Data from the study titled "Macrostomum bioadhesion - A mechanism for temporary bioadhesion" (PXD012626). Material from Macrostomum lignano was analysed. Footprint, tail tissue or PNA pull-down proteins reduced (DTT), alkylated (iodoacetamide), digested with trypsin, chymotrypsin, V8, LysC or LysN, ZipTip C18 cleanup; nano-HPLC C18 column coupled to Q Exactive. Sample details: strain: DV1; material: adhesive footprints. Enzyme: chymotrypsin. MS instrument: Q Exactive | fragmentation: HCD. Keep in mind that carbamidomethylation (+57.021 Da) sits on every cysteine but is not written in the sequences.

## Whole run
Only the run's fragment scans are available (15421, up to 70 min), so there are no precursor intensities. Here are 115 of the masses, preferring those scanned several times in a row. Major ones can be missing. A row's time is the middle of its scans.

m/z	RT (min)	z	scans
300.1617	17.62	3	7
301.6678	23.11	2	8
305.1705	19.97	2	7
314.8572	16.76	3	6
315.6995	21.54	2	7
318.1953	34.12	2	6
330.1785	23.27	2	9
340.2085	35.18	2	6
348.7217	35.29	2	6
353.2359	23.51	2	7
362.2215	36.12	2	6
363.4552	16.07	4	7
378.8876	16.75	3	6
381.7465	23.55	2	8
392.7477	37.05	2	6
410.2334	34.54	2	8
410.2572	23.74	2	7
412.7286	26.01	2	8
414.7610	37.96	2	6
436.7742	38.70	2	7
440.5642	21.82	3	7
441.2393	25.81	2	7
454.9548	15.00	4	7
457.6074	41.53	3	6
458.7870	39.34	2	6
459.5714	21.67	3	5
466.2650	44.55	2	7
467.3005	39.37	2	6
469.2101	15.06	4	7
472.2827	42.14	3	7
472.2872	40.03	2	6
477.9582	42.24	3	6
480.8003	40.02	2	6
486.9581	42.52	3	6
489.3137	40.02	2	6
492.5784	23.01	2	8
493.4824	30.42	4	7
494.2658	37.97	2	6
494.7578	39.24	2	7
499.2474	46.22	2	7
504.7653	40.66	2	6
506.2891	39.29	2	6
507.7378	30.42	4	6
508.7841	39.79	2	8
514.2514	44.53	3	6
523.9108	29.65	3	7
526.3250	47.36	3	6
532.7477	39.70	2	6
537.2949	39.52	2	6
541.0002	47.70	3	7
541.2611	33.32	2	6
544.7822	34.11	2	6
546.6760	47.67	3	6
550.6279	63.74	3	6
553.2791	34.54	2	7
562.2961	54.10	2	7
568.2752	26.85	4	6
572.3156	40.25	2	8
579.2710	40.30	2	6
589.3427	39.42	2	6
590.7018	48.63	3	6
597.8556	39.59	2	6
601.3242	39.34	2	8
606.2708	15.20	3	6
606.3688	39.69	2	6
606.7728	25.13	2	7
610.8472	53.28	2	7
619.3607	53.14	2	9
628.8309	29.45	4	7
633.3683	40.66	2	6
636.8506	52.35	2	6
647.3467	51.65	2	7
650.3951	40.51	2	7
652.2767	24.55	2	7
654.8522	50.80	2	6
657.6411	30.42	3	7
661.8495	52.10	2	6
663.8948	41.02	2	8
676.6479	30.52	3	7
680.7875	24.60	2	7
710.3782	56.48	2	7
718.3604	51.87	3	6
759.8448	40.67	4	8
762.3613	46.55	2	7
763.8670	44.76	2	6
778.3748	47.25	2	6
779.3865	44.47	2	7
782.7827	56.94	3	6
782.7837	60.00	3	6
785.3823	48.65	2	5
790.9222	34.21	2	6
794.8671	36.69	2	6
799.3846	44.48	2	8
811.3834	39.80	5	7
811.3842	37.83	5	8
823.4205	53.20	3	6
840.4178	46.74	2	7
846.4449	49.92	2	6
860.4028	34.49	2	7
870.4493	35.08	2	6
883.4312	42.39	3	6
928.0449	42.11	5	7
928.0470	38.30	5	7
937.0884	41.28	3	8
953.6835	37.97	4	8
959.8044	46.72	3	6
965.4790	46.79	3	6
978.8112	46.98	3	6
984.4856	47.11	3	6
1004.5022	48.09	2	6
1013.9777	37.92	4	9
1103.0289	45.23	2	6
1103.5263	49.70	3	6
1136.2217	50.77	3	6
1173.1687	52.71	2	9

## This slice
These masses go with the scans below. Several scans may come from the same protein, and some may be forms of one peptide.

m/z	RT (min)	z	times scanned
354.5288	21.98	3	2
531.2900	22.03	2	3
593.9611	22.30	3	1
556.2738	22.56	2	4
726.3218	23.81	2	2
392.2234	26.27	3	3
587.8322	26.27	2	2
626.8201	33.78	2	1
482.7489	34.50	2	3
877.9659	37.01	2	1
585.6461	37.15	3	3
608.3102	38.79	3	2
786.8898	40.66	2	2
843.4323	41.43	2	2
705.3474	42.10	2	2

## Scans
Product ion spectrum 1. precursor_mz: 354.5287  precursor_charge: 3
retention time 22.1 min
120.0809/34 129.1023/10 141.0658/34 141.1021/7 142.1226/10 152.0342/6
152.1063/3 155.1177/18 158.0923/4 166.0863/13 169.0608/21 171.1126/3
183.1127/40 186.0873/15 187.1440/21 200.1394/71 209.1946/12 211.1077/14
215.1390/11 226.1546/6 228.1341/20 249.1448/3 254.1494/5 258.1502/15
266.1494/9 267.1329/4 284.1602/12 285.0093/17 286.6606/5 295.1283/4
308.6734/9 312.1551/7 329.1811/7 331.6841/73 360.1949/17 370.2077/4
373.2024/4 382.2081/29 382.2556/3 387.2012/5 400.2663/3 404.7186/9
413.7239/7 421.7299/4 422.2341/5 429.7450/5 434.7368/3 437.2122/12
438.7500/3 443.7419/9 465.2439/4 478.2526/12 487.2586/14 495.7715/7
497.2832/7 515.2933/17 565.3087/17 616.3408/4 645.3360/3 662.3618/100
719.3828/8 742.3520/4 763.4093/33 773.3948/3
Annotation: 662.3618 [y5], 331.6841 [y5²⁺], 200.1394 [internal-NI-CO], 120.0809 [F immonium], 763.4093 [y6], 382.2081 [y6²⁺], 169.0608 [b2-NH3], 187.1440 [internal-IT-CO], 228.1341 [internal-NI], 565.3087 [y4], 186.0873 [b2], 487.2586 [y8-NH3²⁺], 166.0863 [y1], 437.2122 [y3], 215.1390 [internal-IT], 329.1811 [internal-NIT], 495.7715 [y8²⁺], 497.2832 [internal-PKRD], 226.1546 [internal-PK], 429.7450 [y7-H2O²⁺], 373.2024 [y6-H2O²⁺], 158.0923 [a2], 382.2556 [internal-PKR], 645.3360 [y5-NH3], 438.7500 [y7²⁺]
Potential peptides:
- ANITPKRDF, probability 0.99
Protein: Vitellogenin domain-containing protein (A0A1I8JCU4)

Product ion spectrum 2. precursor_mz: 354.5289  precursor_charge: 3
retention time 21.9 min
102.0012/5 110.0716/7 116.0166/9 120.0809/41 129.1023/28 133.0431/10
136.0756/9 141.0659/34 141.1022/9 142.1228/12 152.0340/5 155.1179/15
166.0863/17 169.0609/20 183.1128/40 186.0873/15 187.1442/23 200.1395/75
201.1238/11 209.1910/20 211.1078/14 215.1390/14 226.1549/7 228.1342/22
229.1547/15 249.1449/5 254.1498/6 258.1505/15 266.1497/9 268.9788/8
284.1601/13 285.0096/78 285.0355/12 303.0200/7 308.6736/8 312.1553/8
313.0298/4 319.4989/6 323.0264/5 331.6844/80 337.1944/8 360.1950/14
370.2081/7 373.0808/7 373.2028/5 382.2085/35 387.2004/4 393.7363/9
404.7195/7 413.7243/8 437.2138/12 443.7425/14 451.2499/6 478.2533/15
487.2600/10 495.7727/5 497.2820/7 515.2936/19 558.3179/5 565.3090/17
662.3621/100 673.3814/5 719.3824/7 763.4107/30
Same precursor as scan 1 and at about the same time. The peaks in common include that scan's y1, y3, y4, y5, y5²⁺, y6, y6²⁺ and y8²⁺.
Annotation: 662.3621 [y5], 331.6844 [y5²⁺], 120.0809 [F immonium], 382.2085 [y6²⁺], 763.4107 [y6], 169.0609 [b2-NH3], 565.3090 [y4], 166.0863 [y1], 186.0873 [b2], 437.2138 [y3], 487.2600 [y8-NH3²⁺], 497.2820 [internal-PKRD], 495.7727 [y8²⁺], 373.2028 [y6-H2O²⁺]
Potential peptides:
- ANITPKRDF, probability 0.99
Protein: Vitellogenin domain-containing protein (A0A1I8JCU4)

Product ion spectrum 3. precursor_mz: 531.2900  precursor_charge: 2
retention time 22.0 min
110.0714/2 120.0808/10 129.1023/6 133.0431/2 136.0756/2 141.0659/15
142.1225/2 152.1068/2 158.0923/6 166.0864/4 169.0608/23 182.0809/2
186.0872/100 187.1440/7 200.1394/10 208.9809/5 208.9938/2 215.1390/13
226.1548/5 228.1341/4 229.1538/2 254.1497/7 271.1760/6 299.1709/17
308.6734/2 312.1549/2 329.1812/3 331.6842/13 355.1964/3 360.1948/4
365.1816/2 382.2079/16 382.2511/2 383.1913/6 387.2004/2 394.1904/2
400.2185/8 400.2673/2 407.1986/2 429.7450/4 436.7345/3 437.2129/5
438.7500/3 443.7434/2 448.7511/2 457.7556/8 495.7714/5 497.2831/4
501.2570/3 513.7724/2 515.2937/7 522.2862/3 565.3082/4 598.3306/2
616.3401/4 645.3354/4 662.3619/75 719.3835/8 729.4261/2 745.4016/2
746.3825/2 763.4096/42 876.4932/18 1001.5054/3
The same neutral mass as scan 2, in a different charge state and at about the same time. The peaks in common include that scan's y1, y3, y4, y5, y5²⁺, y6, y6²⁺ and y8²⁺.
Annotation: 186.0872 [b2], 662.3619 [y5], 763.4096 [y6], 169.0608 [b2-NH3], 876.4932 [y7], 299.1709 [b3], 382.2079 [y6²⁺], 215.1390 [internal-IT], 331.6842 [y5²⁺], 200.1394 [internal-NI-CO], 120.0808 [F immonium], 400.2185 [b4], 187.1440 [internal-IT-CO], 383.1913 [b4-NH3], 158.0923 [a2], 271.1760 [a3], 437.2129 [y3], 226.1548 [internal-PK], 495.7714 [y8²⁺], 429.7450 [y7-H2O²⁺], 497.2831 [internal-PKRD], 166.0864 [y1], 645.3354 [y5-NH3], 565.3082 [y4], 228.1341 [internal-NI], 329.1812 [internal-NIT], 438.7500 [y7²⁺], 522.2862 [parent-H2O²⁺], 745.4016 [y6-H2O], 746.3825 [y6-NH3], 448.7511 [b8²⁺]
Potential peptides:
- ANITPKRDF, probability 0.99
Protein: Vitellogenin domain-containing protein (A0A1I8JCU4)

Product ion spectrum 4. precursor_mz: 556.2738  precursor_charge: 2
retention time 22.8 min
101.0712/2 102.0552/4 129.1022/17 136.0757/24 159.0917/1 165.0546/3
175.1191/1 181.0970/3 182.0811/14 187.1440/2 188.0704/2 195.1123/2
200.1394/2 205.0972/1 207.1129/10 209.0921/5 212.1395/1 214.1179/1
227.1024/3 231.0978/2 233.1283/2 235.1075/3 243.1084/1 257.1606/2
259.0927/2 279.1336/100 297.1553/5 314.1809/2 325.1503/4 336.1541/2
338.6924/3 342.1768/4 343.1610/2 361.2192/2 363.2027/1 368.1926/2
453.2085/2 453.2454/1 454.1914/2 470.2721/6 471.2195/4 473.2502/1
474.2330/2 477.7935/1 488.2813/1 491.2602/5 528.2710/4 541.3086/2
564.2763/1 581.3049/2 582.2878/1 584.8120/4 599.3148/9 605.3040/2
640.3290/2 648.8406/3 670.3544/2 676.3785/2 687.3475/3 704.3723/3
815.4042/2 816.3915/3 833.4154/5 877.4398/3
Annotation: 279.1336 [y2], 136.0757 [Y immonium], 182.0811 [y1], 207.1129 [a2], 209.0921 [internal-EP-H2O], 833.4154 [b8], 491.2602 [b4], 342.1768 [internal-QGGV], 102.0552 [E immonium], 235.1075 [b2], 704.3723 [b7], 687.3475 [b7-NH3], 816.3915 [b8-NH3], 227.1024 [internal-EP], 877.4398 [y8], 200.1394 [internal-AK], 605.3040 [b6], 343.1610 [internal-GGVE], 815.4042 [b8-H2O], 474.2330 [b4-NH3], 257.1606 [internal-KQ], 676.3785 [a7], 101.0712 [Q immonium], 314.1809 [internal-KQG], 243.1084 [internal-QGG], 473.2502 [b4-H2O], 363.2027 [b3], 214.1179 [internal-GGV]
Potential peptides:
- YAKQGGVEPY, probability 0.99
Protein: Vitellogenin domain-containing protein (A0A1I8JCU4)

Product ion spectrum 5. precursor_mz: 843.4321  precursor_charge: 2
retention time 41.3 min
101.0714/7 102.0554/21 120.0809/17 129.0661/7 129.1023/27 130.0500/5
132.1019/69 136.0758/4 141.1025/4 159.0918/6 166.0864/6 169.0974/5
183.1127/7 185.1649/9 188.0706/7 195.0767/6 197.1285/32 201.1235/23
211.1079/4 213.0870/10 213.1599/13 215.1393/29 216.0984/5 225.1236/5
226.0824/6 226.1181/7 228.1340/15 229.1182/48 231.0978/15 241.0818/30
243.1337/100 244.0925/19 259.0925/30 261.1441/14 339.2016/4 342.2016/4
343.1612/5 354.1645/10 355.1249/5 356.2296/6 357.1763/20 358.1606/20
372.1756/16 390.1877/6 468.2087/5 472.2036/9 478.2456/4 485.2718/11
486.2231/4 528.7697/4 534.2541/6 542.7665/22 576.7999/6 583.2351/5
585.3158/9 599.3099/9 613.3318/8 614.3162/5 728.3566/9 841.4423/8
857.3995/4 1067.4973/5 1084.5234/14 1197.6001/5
Annotation: 243.1337 [y2-H2O], 132.1019 [y1], 542.7665 [b9²⁺], 102.0554 [E immonium], 358.1606 [internal-VEE], 357.1763 [internal-QDL], 372.1756 [y3-H2O], 228.1340 [b2], 261.1441 [y2], 1084.5234 [b9], 485.2718 [b4], 599.3099 [b10²⁺], 728.3566 [b6], 472.2036 [internal-DLNE], 613.3318 [b5], 841.4423 [b7], 101.0714 [Q immonium], 390.1877 [y3], 534.2541 [b9-NH3²⁺], 356.2296 [b3], 1197.6001 [b10], 1067.4973 [b9-NH3], 343.1612 [internal-DLN], 342.2016 [internal-EIV], 339.2016 [b3-NH3], 486.2231 [internal-EQDL], 211.1079 [b2-NH3], 478.2456 [b8²⁺]
Potential peptides:
- LNKEQDLNEIVEEL, probability 0.99
Protein: Vitellogenin domain-containing protein (A0A1I8JCU4)

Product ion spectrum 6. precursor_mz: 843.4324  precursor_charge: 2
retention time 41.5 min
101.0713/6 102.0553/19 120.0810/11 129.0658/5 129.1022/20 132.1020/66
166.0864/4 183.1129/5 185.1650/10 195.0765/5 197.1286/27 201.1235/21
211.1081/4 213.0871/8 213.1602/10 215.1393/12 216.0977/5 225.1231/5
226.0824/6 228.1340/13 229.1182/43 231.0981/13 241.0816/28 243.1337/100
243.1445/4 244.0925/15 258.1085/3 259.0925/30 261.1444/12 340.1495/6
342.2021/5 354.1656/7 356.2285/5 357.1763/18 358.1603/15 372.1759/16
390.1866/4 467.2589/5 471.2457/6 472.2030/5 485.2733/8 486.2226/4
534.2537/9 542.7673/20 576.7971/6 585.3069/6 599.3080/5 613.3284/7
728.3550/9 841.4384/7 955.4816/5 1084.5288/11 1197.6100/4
The same precursor as scan 5 and at about the same time. Recurring here: scan 5's b7, b9, b9²⁺, b10, b10²⁺, y1, y2 and y3.
Annotation: 243.1337 [y2-H2O], 132.1020 [y1], 229.1182 [internal-DL], 259.0925 [internal-EE], 241.0816 [internal-EE-H2O], 201.1235 [internal-DL-CO], 542.7673 [b9²⁺], 102.0553 [E immonium], 357.1763 [internal-QDL], 372.1759 [y3-H2O], 358.1603 [internal-VEE], 244.0925 [internal-QD], 228.1340 [b2], 231.0981 [internal-EE-CO], 261.1444 [y2], 1084.5288 [b9], 213.1602 [internal-IV], 185.1650 [internal-IV-CO], 728.3550 [b6], 534.2537 [b9-NH3²⁺], 485.2733 [b4], 841.4384 [b7], 613.3284 [b5], 471.2457 [y4-H2O], 101.0713 [Q immonium], 340.1495 [internal-VEE-H2O], 216.0977 [internal-QD-CO], 599.3080 [b10²⁺], 472.2030 [internal-DLNE], 467.2589 [b4-H2O], 356.2285 [b3], 955.4816 [b8], 342.2021 [internal-EIV], 390.1866 [y3], 1197.6100 [b10], 211.1081 [b2-NH3], 486.2226 [internal-EQDL], 243.1445 [internal-NK], 258.1085 [internal-EQ]
Potential peptides:
- LNKEQDLNEIVEEL, probability 0.99
Protein: Vitellogenin domain-containing protein (A0A1I8JCU4)

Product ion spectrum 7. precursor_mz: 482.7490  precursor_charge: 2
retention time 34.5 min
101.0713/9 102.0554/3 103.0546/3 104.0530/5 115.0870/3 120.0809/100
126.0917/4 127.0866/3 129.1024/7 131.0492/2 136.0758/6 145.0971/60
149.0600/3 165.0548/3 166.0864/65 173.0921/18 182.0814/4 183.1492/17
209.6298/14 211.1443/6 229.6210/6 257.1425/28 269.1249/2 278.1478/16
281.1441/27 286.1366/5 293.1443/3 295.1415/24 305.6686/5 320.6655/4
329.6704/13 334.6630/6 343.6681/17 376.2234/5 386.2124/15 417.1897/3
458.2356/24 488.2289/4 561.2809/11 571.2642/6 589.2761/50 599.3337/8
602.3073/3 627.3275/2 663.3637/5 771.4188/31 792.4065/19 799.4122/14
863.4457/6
Annotation: 120.0809 [F immonium], 166.0864 [y1], 145.0971 [a2], 589.2761 [b5], 771.4188 [a7], 295.1415 [b5²⁺], 458.2356 [b4], 792.4065 [y6], 173.0921 [b2], 183.1492 [internal-PI-CO], 343.6681 [b6²⁺], 799.4122 [b7], 561.2809 [a5], 211.1443 [internal-PI], 334.6630 [b6-H2O²⁺], 229.6210 [b4²⁺], 863.4457 [y7], 571.2642 [b5-H2O], 104.0530 [M immonium], 286.1366 [b5-H2O²⁺], 376.2234 [y3], 663.3637 [y5], 488.2289 [internal-AERM], 102.0554 [E immonium], 417.1897 [internal-ERM]
Potential peptides:
- TAERMPIF, probability 0.99
Protein: Vitellogenin domain-containing protein (A0A1I8JCU4)

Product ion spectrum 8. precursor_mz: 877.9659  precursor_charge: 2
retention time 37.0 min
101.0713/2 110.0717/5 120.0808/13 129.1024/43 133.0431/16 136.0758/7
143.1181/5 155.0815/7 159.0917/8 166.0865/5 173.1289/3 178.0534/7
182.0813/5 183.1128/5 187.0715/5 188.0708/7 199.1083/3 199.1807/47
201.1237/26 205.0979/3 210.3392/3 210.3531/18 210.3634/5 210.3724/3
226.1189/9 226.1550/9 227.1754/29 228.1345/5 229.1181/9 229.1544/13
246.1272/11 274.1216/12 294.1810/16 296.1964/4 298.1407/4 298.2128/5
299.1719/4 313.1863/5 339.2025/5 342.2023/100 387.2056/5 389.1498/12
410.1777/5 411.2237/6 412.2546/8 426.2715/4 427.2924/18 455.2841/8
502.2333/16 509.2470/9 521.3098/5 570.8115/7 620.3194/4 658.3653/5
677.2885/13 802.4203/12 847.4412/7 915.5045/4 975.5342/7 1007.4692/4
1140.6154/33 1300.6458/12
Annotation: 342.2023 [b3], 199.1807 [a2], 1140.6154 [y11], 227.1754 [b2], 201.1237 [internal-LD-CO], 427.2924 [a4], 294.1810 [y2], 502.2333 [internal-LDIC], 133.0431 [C(cam) immonium], 120.0808 [F immonium], 274.1216 [internal-IC], 802.4203 [y8], 1300.6458 [y12], 389.1498 [internal-DIC], 246.1272 [internal-IC-CO], 229.1181 [internal-LD], 226.1189 [internal-PQ], 455.2841 [b4], 570.8115 [y11²⁺], 110.0717 [H immonium], 166.0865 [y1], 521.3098 [y5], 339.2025 [internal-PQI], 228.1345 [internal-GAV], 658.3653 [y6], 915.5045 [y9], 299.1719 [internal-QIG], 620.3194 [internal-PQIGSH], 101.0713 [Q immonium]
Potential peptides:
- ILDICPQIGSHGAVKF, probability 0.99
Protein: Vitellogenin domain-containing protein (A0A1I8JCU4)

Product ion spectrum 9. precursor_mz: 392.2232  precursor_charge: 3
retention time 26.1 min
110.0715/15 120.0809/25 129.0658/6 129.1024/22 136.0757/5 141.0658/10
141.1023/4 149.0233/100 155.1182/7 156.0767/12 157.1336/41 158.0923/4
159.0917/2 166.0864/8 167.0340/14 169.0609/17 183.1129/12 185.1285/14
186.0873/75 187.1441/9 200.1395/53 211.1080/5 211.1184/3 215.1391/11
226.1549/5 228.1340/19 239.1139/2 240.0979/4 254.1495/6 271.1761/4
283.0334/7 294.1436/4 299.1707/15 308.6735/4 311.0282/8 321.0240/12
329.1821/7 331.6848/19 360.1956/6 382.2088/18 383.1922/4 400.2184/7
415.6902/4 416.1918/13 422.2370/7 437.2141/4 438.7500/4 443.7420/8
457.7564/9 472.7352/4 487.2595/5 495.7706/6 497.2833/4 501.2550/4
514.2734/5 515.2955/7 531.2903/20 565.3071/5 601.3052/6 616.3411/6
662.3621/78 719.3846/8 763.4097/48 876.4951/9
Against scan 3, the neutral mass is about 113.08 Da heavier. The peaks in common include that scan's y4, y5, y5²⁺, y6, y6²⁺, y7, y7²⁺ and y8²⁺. Moved by the same mass: that scan's b2 to 299.1707 (b3 here).
Annotation: 662.3621 [y5], 763.4097 [y6], 157.1336 [a2], 120.0809 [F immonium], 531.2903 [y9²⁺], 331.6848 [y5²⁺], 382.2088 [y6²⁺], 299.1707 [b3], 185.1285 [b2], 876.4951 [y7], 166.0864 [y1], 400.2184 [internal-ANIT], 329.1821 [internal-NIT], 495.7706 [y8²⁺], 565.3071 [y4], 487.2595 [y8-NH3²⁺], 437.2141 [y3], 271.1761 [a3], 438.7500 [y7²⁺], 497.2833 [internal-PKRD]
Potential peptides:
- LANITPKRDF, probability 0.99
Protein: Vitellogenin domain-containing protein (A0A1I8JCU4)

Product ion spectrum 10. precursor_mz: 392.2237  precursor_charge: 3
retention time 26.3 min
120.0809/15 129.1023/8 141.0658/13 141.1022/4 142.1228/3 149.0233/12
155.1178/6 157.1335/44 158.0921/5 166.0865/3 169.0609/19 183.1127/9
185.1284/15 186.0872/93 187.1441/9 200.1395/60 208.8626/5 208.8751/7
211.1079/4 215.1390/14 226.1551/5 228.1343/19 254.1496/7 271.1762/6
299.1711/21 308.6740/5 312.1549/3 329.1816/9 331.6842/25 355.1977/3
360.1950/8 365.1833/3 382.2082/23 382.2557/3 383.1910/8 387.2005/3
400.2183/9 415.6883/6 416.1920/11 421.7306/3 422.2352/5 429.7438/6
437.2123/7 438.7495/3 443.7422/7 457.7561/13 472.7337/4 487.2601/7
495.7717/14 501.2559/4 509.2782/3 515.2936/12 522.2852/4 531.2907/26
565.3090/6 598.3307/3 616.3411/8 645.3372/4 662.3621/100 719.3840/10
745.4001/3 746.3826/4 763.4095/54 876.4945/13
Same precursor as scan 9 and at about the same time. The peaks in common include that scan's y5, y5²⁺, y6, y6²⁺, y7, y7²⁺, y8²⁺ and y9²⁺.
Annotation: 662.3621 [y5], 186.0872 [internal-AN], 200.1395 [internal-NI-CO], 763.4095 [y6], 157.1335 [a2], 531.2907 [y9²⁺], 331.6842 [y5²⁺], 382.2082 [y6²⁺], 299.1711 [b3], 228.1343 [internal-NI], 120.0809 [F immonium], 185.1284 [b2], 215.1390 [internal-IT], 495.7717 [y8²⁺], 876.4945 [y7], 400.2183 [internal-ANIT], 329.1816 [internal-NIT], 187.1441 [internal-IT-CO], 437.2123 [y3], 487.2601 [y8-NH3²⁺], 565.3090 [y4], 271.1762 [a3], 429.7438 [y7-H2O²⁺], 158.0921 [internal-AN-CO], 226.1551 [internal-PK], 522.2852 [y9-H2O²⁺], 645.3372 [y5-NH3], 746.3826 [y6-NH3], 166.0865 [y1], 438.7495 [y7²⁺], 382.2557 [internal-PKR], 745.4001 [y6-H2O]
Potential peptides:
- LANITPKRDF, probability 0.99
Protein: Vitellogenin domain-containing protein (A0A1I8JCU4)

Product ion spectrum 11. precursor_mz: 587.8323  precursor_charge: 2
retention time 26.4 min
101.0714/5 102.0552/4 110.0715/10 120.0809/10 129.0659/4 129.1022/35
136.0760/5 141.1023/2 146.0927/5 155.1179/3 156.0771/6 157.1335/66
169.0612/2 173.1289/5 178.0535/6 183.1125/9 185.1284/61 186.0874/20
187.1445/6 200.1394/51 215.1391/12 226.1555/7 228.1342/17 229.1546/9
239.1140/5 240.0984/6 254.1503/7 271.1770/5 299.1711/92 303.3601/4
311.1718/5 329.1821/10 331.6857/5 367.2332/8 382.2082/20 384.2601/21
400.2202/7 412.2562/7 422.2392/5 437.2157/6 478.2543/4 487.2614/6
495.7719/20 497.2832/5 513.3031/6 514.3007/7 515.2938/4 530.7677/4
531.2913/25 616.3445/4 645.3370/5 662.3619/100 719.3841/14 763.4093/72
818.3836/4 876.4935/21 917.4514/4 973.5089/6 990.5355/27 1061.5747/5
The same neutral mass as scan 10, at another charge and at about the same time. Recurring here: that scan's y3, y5, y5²⁺, y6, y6²⁺, y7, y8²⁺ and y9²⁺.
Annotation: 662.3619 [y5], 299.1711 [b3], 763.4093 [y6], 157.1335 [a2], 185.1284 [b2], 200.1394 [internal-NI-CO], 990.5355 [y8], 531.2913 [y9²⁺], 876.4935 [y7], 384.2601 [a4], 495.7719 [y8²⁺], 186.0874 [internal-AN], 382.2082 [y6²⁺], 228.1342 [internal-NI], 215.1391 [internal-IT], 329.1821 [internal-NIT], 120.0809 [F immonium], 400.2202 [internal-ANIT], 226.1555 [internal-PK], 412.2562 [b4], 487.2614 [y8-NH3²⁺], 187.1445 [internal-IT-CO], 437.2157 [y3], 973.5089 [y8-NH3], 513.3031 [b5], 1061.5747 [y9], 497.2832 [internal-PKRD], 645.3370 [y5-NH3], 331.6857 [y5²⁺], 311.1718 [internal-NIT-H2O], 271.1770 [a3]
Potential peptides:
- LANITPKRDF, probability 0.99
Protein: Vitellogenin domain-containing protein (A0A1I8JCU4)

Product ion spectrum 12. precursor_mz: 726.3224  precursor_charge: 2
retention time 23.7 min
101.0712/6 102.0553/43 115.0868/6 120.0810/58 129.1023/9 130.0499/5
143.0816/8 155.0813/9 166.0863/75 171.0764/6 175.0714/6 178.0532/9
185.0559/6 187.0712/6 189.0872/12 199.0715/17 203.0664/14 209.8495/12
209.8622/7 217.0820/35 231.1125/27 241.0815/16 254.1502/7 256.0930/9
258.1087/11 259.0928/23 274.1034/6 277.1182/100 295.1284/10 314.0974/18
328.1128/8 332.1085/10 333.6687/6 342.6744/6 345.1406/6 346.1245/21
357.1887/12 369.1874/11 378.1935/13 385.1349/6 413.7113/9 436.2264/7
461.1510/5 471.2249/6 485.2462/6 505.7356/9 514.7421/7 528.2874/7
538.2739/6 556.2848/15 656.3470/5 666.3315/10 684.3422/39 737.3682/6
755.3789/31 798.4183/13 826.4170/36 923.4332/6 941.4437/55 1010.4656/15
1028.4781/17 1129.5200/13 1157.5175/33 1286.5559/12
Annotation: 277.1182 [y2-H2O], 166.0863 [y1], 120.0810 [F immonium], 941.4437 [b9], 102.0553 [a1], 684.3422 [b6], 826.4170 [b8], 217.0820 [internal-SE], 1157.5175 [b11], 755.3789 [b7], 259.0928 [internal-EE], 346.1245 [internal-SEE], 314.0974 [internal-DSE-H2O], 1028.4781 [b10], 199.0715 [internal-SE-H2O], 241.0815 [internal-EE-H2O], 556.2848 [b5], 1010.4656 [b10-H2O], 203.0664 [internal-DS], 798.4183 [a8], 1129.5200 [a11], 378.1935 [b7²⁺], 189.0872 [internal-SE-CO], 357.1887 [b3], 1286.5559 [b12], 258.1087 [internal-AAD], 369.1874 [b7-H2O²⁺], 295.1284 [y2], 332.1085 [internal-DSE], 666.3315 [b6-H2O], 505.7356 [b10-H2O²⁺], 256.0930 [internal-ADS-H2O], 413.7113 [b8²⁺], 143.0816 [internal-AA], 328.1128 [internal-SEE-H2O], 514.7421 [b10²⁺], 528.2874 [a5], 485.2462 [b4], 342.6744 [b6²⁺], 185.0559 [internal-DS-H2O], 538.2739 [b5-H2O], 175.0714 [internal-DS-CO], 923.4332 [b9-H2O], 115.0868 [internal-AA-CO], 101.0712 [Q immonium], 737.3682 [b7-H2O], 274.1034 [internal-ADS], 333.6687 [b6-H2O²⁺], 345.1406 [internal-AADS], 471.2249 [b9²⁺], 187.0712 [internal-AD], 656.3470 [a6], 461.1510 [internal-DSEE]
Potential peptides:
- EARQAQAADSEEF, probability 0.99
Protein: Vitellogenin domain-containing protein (A0A1I8JCU4)

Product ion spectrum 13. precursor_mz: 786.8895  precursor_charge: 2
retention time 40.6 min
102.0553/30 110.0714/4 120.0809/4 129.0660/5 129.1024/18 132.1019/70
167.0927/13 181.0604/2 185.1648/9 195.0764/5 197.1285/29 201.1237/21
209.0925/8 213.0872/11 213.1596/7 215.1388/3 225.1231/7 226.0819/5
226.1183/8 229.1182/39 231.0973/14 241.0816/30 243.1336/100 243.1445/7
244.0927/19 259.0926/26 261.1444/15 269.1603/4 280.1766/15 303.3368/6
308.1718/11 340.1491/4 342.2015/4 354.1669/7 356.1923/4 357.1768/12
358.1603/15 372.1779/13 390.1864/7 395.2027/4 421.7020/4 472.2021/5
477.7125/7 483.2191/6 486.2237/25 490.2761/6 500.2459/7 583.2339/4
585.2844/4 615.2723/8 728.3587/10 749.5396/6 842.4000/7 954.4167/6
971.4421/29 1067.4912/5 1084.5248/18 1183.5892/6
Relative to scan 5, this peptide measures about 113.09 Da lighter. Shared peaks include that scan's y1, y2 and y3. Shifted by that mass, divided by the ion's charge: that scan's b3 to 243.1445 (b2 here), b5 to 500.2459 (b4 here), b6 to 615.2723 (b5 here), b7 to 728.3587 (b6 here), b8²⁺ to 421.7020 (b7²⁺ here).
Annotation: 243.1336 [y2-H2O], 132.1019 [y1], 229.1182 [internal-DL], 241.0816 [internal-EE-H2O], 102.0553 [E immonium], 971.4421 [b8], 259.0926 [internal-EE], 486.2237 [b8²⁺], 201.1237 [internal-DL-CO], 244.0927 [internal-QD], 1084.5248 [b9], 358.1603 [internal-VEE], 261.1444 [y2], 231.0973 [internal-EE-CO], 372.1779 [y3-H2O], 357.1768 [internal-QDL], 728.3587 [b6], 185.1648 [internal-IV-CO], 615.2723 [b5], 226.1183 [b2-NH3], 213.1596 [internal-IV], 842.4000 [b7], 500.2459 [b4], 390.1864 [y3], 243.1445 [b2], 477.7125 [b8-NH3²⁺], 954.4167 [b8-NH3], 483.2191 [b4-NH3], 1183.5892 [b10], 1067.4912 [b9-NH3], 472.2021 [internal-DLNE], 342.2015 [internal-EIV], 340.1491 [internal-VEE-H2O], 421.7020 [b7²⁺]
Potential peptides:
- NKEQDLNEIVEEL, probability 0.99
Protein: Vitellogenin domain-containing protein (A0A1I8JCU4)

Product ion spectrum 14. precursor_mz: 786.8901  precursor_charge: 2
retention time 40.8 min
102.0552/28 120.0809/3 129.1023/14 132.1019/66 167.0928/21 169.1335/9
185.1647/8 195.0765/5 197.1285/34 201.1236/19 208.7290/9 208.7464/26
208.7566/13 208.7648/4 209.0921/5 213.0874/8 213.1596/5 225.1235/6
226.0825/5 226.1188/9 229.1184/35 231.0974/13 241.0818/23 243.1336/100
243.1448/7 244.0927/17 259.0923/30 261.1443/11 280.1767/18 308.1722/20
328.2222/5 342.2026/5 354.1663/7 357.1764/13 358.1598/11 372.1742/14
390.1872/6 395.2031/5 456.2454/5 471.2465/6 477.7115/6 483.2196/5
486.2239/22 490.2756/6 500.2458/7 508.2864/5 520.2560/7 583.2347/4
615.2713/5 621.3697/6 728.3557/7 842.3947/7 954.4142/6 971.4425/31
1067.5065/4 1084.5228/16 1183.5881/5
The same precursor as scan 13 and at about the same time. Shared peaks include that scan's b7, b8, b8²⁺, b9, b10, y1, y2 and y3.
Annotation: 243.1336 [y2-H2O], 132.1019 [y1], 229.1184 [internal-DL], 971.4425 [b8], 259.0923 [internal-EE], 102.0552 [E immonium], 241.0818 [internal-EE-H2O], 486.2239 [b8²⁺], 201.1236 [internal-DL-CO], 244.0927 [internal-QD], 1084.5228 [b9], 372.1742 [y3-H2O], 231.0974 [internal-EE-CO], 357.1764 [internal-QDL], 261.1443 [y2], 358.1598 [internal-VEE], 226.1188 [b2-NH3], 185.1647 [internal-IV-CO], 842.3947 [b7], 243.1448 [b2], 728.3557 [b6], 500.2458 [b4], 954.4142 [b8-NH3], 471.2465 [y4-H2O], 477.7115 [b8-NH3²⁺], 390.1872 [y3], 342.2026 [internal-EIV], 213.1596 [internal-IV], 615.2713 [b5], 1183.5881 [b10], 456.2454 [internal-NEIV], 483.2196 [b4-NH3], 1067.5065 [b9-NH3]
Potential peptides:
- NKEQDLNEIVEEL, probability 0.99
Protein: Vitellogenin domain-containing protein (A0A1I8JCU4)

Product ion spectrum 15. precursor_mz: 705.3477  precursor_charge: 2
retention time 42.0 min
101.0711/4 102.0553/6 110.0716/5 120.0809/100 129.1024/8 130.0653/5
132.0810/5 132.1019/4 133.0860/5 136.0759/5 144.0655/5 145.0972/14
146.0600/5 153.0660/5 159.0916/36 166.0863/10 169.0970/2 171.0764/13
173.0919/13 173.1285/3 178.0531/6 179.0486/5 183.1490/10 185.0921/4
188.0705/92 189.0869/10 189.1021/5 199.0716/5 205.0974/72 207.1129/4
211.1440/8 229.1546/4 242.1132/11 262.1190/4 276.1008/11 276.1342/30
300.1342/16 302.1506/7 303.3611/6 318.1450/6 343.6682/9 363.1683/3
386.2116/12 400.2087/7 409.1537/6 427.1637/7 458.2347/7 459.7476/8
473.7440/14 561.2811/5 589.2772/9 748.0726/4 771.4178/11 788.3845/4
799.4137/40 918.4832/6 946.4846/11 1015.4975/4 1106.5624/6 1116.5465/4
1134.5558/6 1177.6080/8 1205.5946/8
Relative to scan 7, this peptide measures about 445.20 Da heavier. Shared peaks include that scan's b2, b4, b5, b6²⁺ and b7.
Annotation: 120.0809 [F immonium], 205.0974 [y1], 799.4137 [b7], 159.0916 [W immonium], 276.1342 [y2], 473.7440 [b8²⁺], 145.0972 [a2], 173.0919 [b2], 171.0764 [internal-ST-H2O], 946.4846 [b8], 771.4178 [a7], 183.1490 [internal-PI-CO], 189.0869 [internal-ST], 343.6682 [b6²⁺], 589.2772 [b5], 211.1440 [internal-PI], 1205.5946 [b11], 1177.6080 [a11], 458.2347 [b4], 400.2087 [b7²⁺], 102.0553 [E immonium], 1134.5558 [b10], 1106.5624 [a10], 918.4832 [a8], 561.2811 [a5], 1015.4975 [b9-H2O], 1116.5465 [b10-H2O]
Potential peptides:
- TAERMPIFSTAW, probability 0.99
Protein: Vitellogenin domain-containing protein (A0A1I8JCU4)

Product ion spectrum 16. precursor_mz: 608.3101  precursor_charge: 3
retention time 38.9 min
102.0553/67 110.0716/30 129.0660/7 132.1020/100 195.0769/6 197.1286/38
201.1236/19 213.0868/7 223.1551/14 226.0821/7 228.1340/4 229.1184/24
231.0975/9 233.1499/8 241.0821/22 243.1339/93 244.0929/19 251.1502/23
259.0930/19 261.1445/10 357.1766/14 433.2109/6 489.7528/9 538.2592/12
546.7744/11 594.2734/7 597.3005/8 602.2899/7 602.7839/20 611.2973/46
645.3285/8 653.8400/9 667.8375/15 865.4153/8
Relative to scan 6, the neutral mass is about 137.06 Da heavier. Shared peaks include scan 6's y1 and y2. Shifted by that mass, divided by the ion's charge: scan 6's b6 to 865.4153 (b7 here), b9²⁺ to 611.2973 (b10²⁺ here), b10²⁺ to 667.8375 (b11²⁺ here).
Annotation: 132.1020 [y1], 243.1339 [y2-H2O], 102.0553 [E immonium], 611.2973 [b10²⁺], 110.0716 [H immonium], 229.1184 [internal-DL], 251.1502 [b2], 241.0821 [internal-EE-H2O], 602.7839 [b10-NH3²⁺], 259.0930 [internal-EE], 244.0929 [internal-QD], 201.1236 [internal-DL-CO], 667.8375 [b11²⁺], 223.1551 [a2], 357.1766 [internal-QDL], 538.2592 [b9-NH3²⁺], 546.7744 [b9²⁺], 261.1445 [y2], 489.7528 [b8²⁺], 231.0975 [internal-EE-CO], 865.4153 [b7], 602.2899 [b10-H2O²⁺], 433.2109 [b7²⁺], 228.1340 [internal-LN]
Potential peptides:
- HLNKEQDLNEIVEEL, probability 0.99
Protein: Vitellogenin domain-containing protein (A0A1I8JCU4)

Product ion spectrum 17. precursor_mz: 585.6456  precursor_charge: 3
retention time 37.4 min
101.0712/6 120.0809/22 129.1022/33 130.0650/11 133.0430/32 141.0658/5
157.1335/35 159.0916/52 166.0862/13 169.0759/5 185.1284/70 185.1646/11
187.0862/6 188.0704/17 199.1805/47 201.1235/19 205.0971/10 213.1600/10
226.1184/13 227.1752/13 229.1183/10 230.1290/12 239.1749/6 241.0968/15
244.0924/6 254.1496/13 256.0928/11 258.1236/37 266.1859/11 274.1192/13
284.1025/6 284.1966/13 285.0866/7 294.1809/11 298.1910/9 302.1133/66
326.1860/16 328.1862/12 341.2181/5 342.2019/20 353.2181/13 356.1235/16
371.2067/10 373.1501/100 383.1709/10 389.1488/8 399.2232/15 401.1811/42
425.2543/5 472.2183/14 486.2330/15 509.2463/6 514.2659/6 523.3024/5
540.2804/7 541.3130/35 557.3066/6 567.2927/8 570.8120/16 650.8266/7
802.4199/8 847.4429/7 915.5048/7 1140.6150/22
Same neutral mass as scan 8, at another charge and at about the same time. Shared peaks include scan 8's b2, b3, y1, y2, y8, y9, y11 and y11²⁺.
Annotation: 199.1805 [a2], 133.0430 [C(cam) immonium], 1140.6150 [y11], 120.0809 [F immonium], 342.2019 [b3], 570.8120 [y11²⁺], 227.1752 [b2], 166.0862 [y1], 294.1809 [y2], 802.4199 [y8], 650.8266 [y12²⁺], 915.5048 [y9], 101.0712 [Q immonium]
Potential peptides:
- ILDICPQIGSHGAVKF, probability 0.99
Protein: Vitellogenin domain-containing protein (A0A1I8JCU4)

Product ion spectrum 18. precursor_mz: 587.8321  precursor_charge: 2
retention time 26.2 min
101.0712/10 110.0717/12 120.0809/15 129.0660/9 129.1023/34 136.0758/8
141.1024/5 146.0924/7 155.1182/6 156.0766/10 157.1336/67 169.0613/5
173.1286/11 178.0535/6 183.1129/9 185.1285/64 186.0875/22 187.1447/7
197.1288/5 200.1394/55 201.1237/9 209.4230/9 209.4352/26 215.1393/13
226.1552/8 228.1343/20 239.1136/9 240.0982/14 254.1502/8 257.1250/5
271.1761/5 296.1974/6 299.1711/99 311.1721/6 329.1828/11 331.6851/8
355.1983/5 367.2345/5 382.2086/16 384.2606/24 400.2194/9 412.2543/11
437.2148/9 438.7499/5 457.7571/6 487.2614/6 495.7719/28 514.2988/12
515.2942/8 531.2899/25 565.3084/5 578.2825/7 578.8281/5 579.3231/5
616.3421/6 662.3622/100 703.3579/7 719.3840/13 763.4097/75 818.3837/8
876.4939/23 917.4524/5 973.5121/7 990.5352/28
The same neutral mass as scan 10, in a different charge state and at about the same time. Recurring here: scan 10's y5, y5²⁺, y6, y6²⁺, y7, y7²⁺, y8²⁺ and y9²⁺.
Annotation: 662.3622 [y5], 299.1711 [b3], 763.4097 [y6], 157.1336 [a2], 185.1285 [b2], 200.1394 [internal-NI-CO], 495.7719 [y8²⁺], 990.5352 [y8], 531.2899 [y9²⁺], 384.2606 [a4], 876.4939 [y7], 186.0875 [internal-AN], 228.1343 [internal-NI], 382.2086 [y6²⁺], 120.0809 [F immonium], 215.1393 [internal-IT], 329.1828 [internal-NIT], 412.2543 [b4], 437.2148 [y3], 400.2194 [internal-ANIT], 226.1552 [internal-PK], 331.6851 [y5²⁺], 187.1447 [internal-IT-CO], 973.5121 [y8-NH3], 311.1721 [internal-NIT-H2O], 487.2614 [y8-NH3²⁺], 579.3231 [parent-NH3²⁺], 197.1288 [internal-IT-H2O], 565.3084 [y4], 578.8281 [parent-H2O²⁺], 438.7499 [y7²⁺], 271.1761 [a3]
Potential peptides:
- LANITPKRDF, probability 0.99
Protein: Vitellogenin domain-containing protein (A0A1I8JCU4)

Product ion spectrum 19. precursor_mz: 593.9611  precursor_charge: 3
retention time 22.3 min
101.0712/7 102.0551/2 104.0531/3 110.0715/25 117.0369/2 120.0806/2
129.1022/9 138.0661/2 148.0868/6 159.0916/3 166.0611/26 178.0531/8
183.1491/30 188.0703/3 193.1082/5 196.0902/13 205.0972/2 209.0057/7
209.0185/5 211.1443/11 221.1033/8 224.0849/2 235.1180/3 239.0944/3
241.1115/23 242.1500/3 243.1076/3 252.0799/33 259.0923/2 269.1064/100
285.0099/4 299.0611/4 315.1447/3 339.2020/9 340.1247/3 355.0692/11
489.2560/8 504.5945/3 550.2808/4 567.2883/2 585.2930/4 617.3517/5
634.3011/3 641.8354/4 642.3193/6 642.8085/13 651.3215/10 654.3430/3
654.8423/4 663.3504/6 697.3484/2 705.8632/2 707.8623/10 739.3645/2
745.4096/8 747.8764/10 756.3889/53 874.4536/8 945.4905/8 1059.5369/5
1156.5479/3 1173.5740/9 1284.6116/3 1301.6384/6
Annotation: 269.1064 [b2], 756.3889 [y12²⁺], 183.1491 [internal-PI-CO], 110.0715 [H immonium], 241.1115 [a2], 642.8085 [y10-NH3²⁺], 211.1443 [internal-PI], 747.8764 [y12-NH3²⁺], 651.3215 [y10²⁺], 707.8623 [y11²⁺], 339.2020 [internal-PIQ], 1173.5740 [y9], 874.4536 [y6], 489.2560 [y3], 745.4096 [y5], 945.4905 [y7], 101.0712 [Q immonium], 642.3193 [y10-H2O²⁺], 1301.6384 [y10], 617.3517 [y4], 1059.5369 [y8], 550.2808 [y13³⁺], 1284.6116 [y10-NH3], 242.1500 [internal-IQ], 235.1180 [internal-HP], 104.0531 [M immonium], 243.1076 [internal-QN], 504.5945 [y12³⁺], 159.0916 [W immonium], 1156.5479 [y9-NH3], 315.1447 [y2-H2O], 102.0551 [E immonium], 205.0972 [y1], 567.2883 [internal-PIQNN]
Potential peptides:
- MHPIQNNAEQKRQW, probability 0.99
Protein: Vitellogenin domain-containing protein (A0A1I8JCU4)

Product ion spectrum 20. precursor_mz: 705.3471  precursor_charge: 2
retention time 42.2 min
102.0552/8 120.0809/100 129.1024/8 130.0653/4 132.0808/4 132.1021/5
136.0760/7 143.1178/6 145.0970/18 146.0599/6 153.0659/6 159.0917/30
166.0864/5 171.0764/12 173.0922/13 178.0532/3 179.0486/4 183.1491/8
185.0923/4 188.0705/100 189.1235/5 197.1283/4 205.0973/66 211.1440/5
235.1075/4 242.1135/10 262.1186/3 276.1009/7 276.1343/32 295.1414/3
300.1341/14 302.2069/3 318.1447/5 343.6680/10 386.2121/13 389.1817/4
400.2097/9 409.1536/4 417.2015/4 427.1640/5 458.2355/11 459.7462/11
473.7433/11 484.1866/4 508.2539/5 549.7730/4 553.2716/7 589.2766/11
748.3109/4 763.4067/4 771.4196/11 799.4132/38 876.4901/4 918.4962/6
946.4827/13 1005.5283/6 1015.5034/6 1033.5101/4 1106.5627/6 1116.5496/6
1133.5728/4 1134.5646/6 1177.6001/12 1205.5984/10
Same precursor as scan 15 and at about the same time. Shared peaks include scan 15's b7, b7²⁺, b8, b8²⁺, b10, b11, y1 and y2.
Annotation: 120.0809 [F immonium], 205.0973 [y1], 799.4132 [b7], 276.1343 [y2], 159.0917 [W immonium], 145.0970 [a2], 946.4827 [b8], 173.0922 [b2], 1177.6001 [a11], 458.2355 [b4], 473.7433 [b8²⁺], 589.2766 [b5], 771.4196 [a7], 343.6680 [b6²⁺], 1205.5984 [b11], 400.2097 [b7²⁺], 102.0552 [E immonium], 183.1491 [internal-PI-CO], 1106.5627 [a10], 1015.5034 [b9-H2O], 1116.5496 [b10-H2O], 1134.5646 [b10], 211.1440 [internal-PI], 508.2539 [b9-H2O²⁺], 235.1075 [internal-FS], 1033.5101 [b9]
Potential peptides:
- TAERMPIFSTAW, probability 0.99
Protein: Vitellogenin domain-containing protein (A0A1I8JCU4)

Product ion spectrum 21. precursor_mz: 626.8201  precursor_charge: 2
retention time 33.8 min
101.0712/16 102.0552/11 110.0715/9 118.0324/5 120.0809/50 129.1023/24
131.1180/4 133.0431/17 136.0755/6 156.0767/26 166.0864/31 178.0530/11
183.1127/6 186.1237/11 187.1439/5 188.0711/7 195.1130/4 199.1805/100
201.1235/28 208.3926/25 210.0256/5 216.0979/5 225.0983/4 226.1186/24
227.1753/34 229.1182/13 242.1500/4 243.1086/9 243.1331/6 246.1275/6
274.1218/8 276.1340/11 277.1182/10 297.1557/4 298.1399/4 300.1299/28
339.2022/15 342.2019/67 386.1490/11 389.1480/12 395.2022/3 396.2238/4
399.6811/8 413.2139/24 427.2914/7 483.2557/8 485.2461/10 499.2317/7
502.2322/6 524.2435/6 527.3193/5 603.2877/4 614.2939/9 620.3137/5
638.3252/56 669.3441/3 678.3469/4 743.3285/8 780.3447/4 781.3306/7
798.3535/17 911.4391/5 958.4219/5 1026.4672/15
Compared with scan 17, the neutral mass is about 502.29 Da lighter. The peaks in common include scan 17's b2 and b3. Moved by the same mass, divided by the ion's charge: that scan's y8 to 300.1299 (y3 here), y9 to 413.2139 (y4 here), y11 to 638.3252 (y6 here), y12²⁺ to 399.6811 (y7²⁺ here).
Annotation: 199.1805 [a2], 342.2019 [b3], 638.3252 [y6], 227.1753 [b2], 300.1299 [y3], 201.1235 [internal-LD-CO], 156.0767 [y1], 226.1186 [internal-PQ], 413.2139 [y4], 133.0431 [C(cam) immonium], 798.3535 [y7], 101.0712 [Q immonium], 1026.4672 [y9], 339.2022 [internal-PQI], 229.1182 [internal-LD], 389.1480 [internal-DIC], 386.1490 [internal-CPQ], 243.1086 [y2], 110.0715 [H immonium], 274.1218 [internal-IC], 483.2557 [internal-PQIGS], 399.6811 [y7²⁺], 781.3306 [y7-NH3], 499.2317 [internal-ICPQ], 524.2435 [y5-NH3], 502.2322 [internal-LDIC], 246.1275 [internal-IC-CO], 620.3137 [y6-H2O], 911.4391 [y8], 396.2238 [internal-PQIG], 780.3447 [y7-H2O], 242.1500 [internal-QI], 225.0983 [y2-H2O], 395.2022 [y4-H2O]
Potential peptides:
- ILDICPQIGSH, probability 0.99
Protein: Vitellogenin domain-containing protein (A0A1I8JCU4)

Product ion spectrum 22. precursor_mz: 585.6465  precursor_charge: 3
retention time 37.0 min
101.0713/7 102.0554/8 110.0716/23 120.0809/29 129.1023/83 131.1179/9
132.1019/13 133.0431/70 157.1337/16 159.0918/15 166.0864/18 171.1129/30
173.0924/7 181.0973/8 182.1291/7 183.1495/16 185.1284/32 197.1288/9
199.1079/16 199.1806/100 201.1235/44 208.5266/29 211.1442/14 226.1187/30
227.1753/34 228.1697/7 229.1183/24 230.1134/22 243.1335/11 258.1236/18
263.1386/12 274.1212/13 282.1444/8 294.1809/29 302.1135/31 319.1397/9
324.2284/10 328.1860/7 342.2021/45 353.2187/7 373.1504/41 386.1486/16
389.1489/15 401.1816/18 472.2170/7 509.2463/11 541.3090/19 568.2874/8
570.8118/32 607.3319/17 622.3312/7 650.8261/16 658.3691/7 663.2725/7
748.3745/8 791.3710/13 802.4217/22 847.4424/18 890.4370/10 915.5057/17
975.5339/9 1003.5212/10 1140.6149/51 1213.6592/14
The same neutral mass as scan 8, in a different charge state and at about the same time. Shared peaks include scan 8's b3, y1, y2, y6, y8, y9, y11 and y11²⁺.
Annotation: 199.1806 [a2], 133.0431 [C(cam) immonium], 1140.6149 [y11], 342.2021 [b3], 227.1753 [b2], 570.8118 [y11²⁺], 120.0809 [F immonium], 294.1809 [y2], 110.0716 [H immonium], 802.4217 [y8], 166.0864 [y1], 915.5057 [y9], 386.1486 [internal-CPQ], 650.8261 [y12²⁺], 389.1489 [internal-DIC], 197.1288 [y3²⁺], 101.0713 [Q immonium], 658.3691 [y6]
Potential peptides:
- ILDICPQIGSHGAVKF, probability 0.99
Protein: Vitellogenin domain-containing protein (A0A1I8JCU4)

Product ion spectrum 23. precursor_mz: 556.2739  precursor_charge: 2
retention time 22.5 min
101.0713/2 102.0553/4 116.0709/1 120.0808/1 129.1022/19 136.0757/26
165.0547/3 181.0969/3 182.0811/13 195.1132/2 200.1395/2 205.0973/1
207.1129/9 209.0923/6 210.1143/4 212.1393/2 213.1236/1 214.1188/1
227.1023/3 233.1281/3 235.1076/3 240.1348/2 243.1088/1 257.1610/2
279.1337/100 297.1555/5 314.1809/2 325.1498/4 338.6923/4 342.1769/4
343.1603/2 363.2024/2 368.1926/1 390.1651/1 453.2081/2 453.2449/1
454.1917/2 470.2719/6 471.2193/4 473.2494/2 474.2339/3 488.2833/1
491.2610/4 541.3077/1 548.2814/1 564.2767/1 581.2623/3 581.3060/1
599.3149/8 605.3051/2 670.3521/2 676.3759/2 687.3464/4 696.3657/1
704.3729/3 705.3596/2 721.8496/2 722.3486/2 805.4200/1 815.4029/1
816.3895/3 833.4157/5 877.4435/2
Same precursor as scan 4 and at about the same time. The peaks in common include that scan's b3, b4, b6, b7, b8, y1, y2 and y8.
Annotation: 279.1337 [y2], 136.0757 [Y immonium], 182.0811 [y1], 207.1129 [a2], 209.0923 [internal-EP-H2O], 833.4157 [b8], 102.0553 [E immonium], 491.2610 [b4], 342.1769 [internal-QGGV], 687.3464 [b7-NH3], 235.1076 [b2], 704.3729 [b7], 816.3895 [b8-NH3], 474.2339 [b4-NH3], 227.1023 [internal-EP], 363.2024 [b3], 200.1395 [internal-AK], 877.4435 [y8], 257.1610 [internal-KQ], 676.3759 [a7], 343.1603 [internal-GGVE], 314.1809 [internal-KQG], 473.2494 [b4-H2O], 605.3051 [b6], 101.0713 [Q immonium], 815.4029 [b8-H2O], 214.1188 [internal-GGV], 243.1088 [internal-QGG], 805.4200 [a8], 390.1651 [y3-H2O], 548.2814 [b5]
Potential peptides:
- YAKQGGVEPY, probability 0.99
Protein: Vitellogenin domain-containing protein (A0A1I8JCU4)

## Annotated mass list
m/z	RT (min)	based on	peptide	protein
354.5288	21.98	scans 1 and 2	ANITPKRDF	Vitellogenin domain-containing protein (A0A1I8JCU4)
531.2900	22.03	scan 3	ANITPKRDF	Vitellogenin domain-containing protein (A0A1I8JCU4)
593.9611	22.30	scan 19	MHPIQNNAEQKRQW	Vitellogenin domain-containing protein (A0A1I8JCU4)
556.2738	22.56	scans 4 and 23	YAKQGGVEPY	Vitellogenin domain-containing protein (A0A1I8JCU4)
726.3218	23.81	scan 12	EARQAQAADSEEF	Vitellogenin domain-containing protein (A0A1I8JCU4)
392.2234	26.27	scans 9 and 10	LANITPKRDF	Vitellogenin domain-containing protein (A0A1I8JCU4)
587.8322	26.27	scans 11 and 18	LANITPKRDF	Vitellogenin domain-containing protein (A0A1I8JCU4)
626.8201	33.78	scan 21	ILDICPQIGSH	Vitellogenin domain-containing protein (A0A1I8JCU4)
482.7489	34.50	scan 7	TAERMPIF	Vitellogenin domain-containing protein (A0A1I8JCU4)
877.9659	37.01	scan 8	ILDICPQIGSHGAVKF	Vitellogenin domain-containing protein (A0A1I8JCU4)
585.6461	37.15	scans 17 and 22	ILDICPQIGSHGAVKF	Vitellogenin domain-containing protein (A0A1I8JCU4)
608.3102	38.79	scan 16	HLNKEQDLNEIVEEL	Vitellogenin domain-containing protein (A0A1I8JCU4)
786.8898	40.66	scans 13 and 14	NKEQDLNEIVEEL	Vitellogenin domain-containing protein (A0A1I8JCU4)
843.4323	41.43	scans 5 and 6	LNKEQDLNEIVEEL	Vitellogenin domain-containing protein (A0A1I8JCU4)
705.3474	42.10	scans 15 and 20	TAERMPIFSTAW	Vitellogenin domain-containing protein (A0A1I8JCU4)

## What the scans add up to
- Scans 1, 2, 3, 4, 5, 6, 7, 8, 9, 10, 11, 12, 13, 14, 15, 16, 17, 18, 19, 20, 21, 22 and 23: 12 peptides of Vitellogenin domain-containing protein (A0A1I8JCU4). These scans cover residues 382-396, 409-424, 432-441, 488-499, 510-533 and 539-551 of its 2081 residues.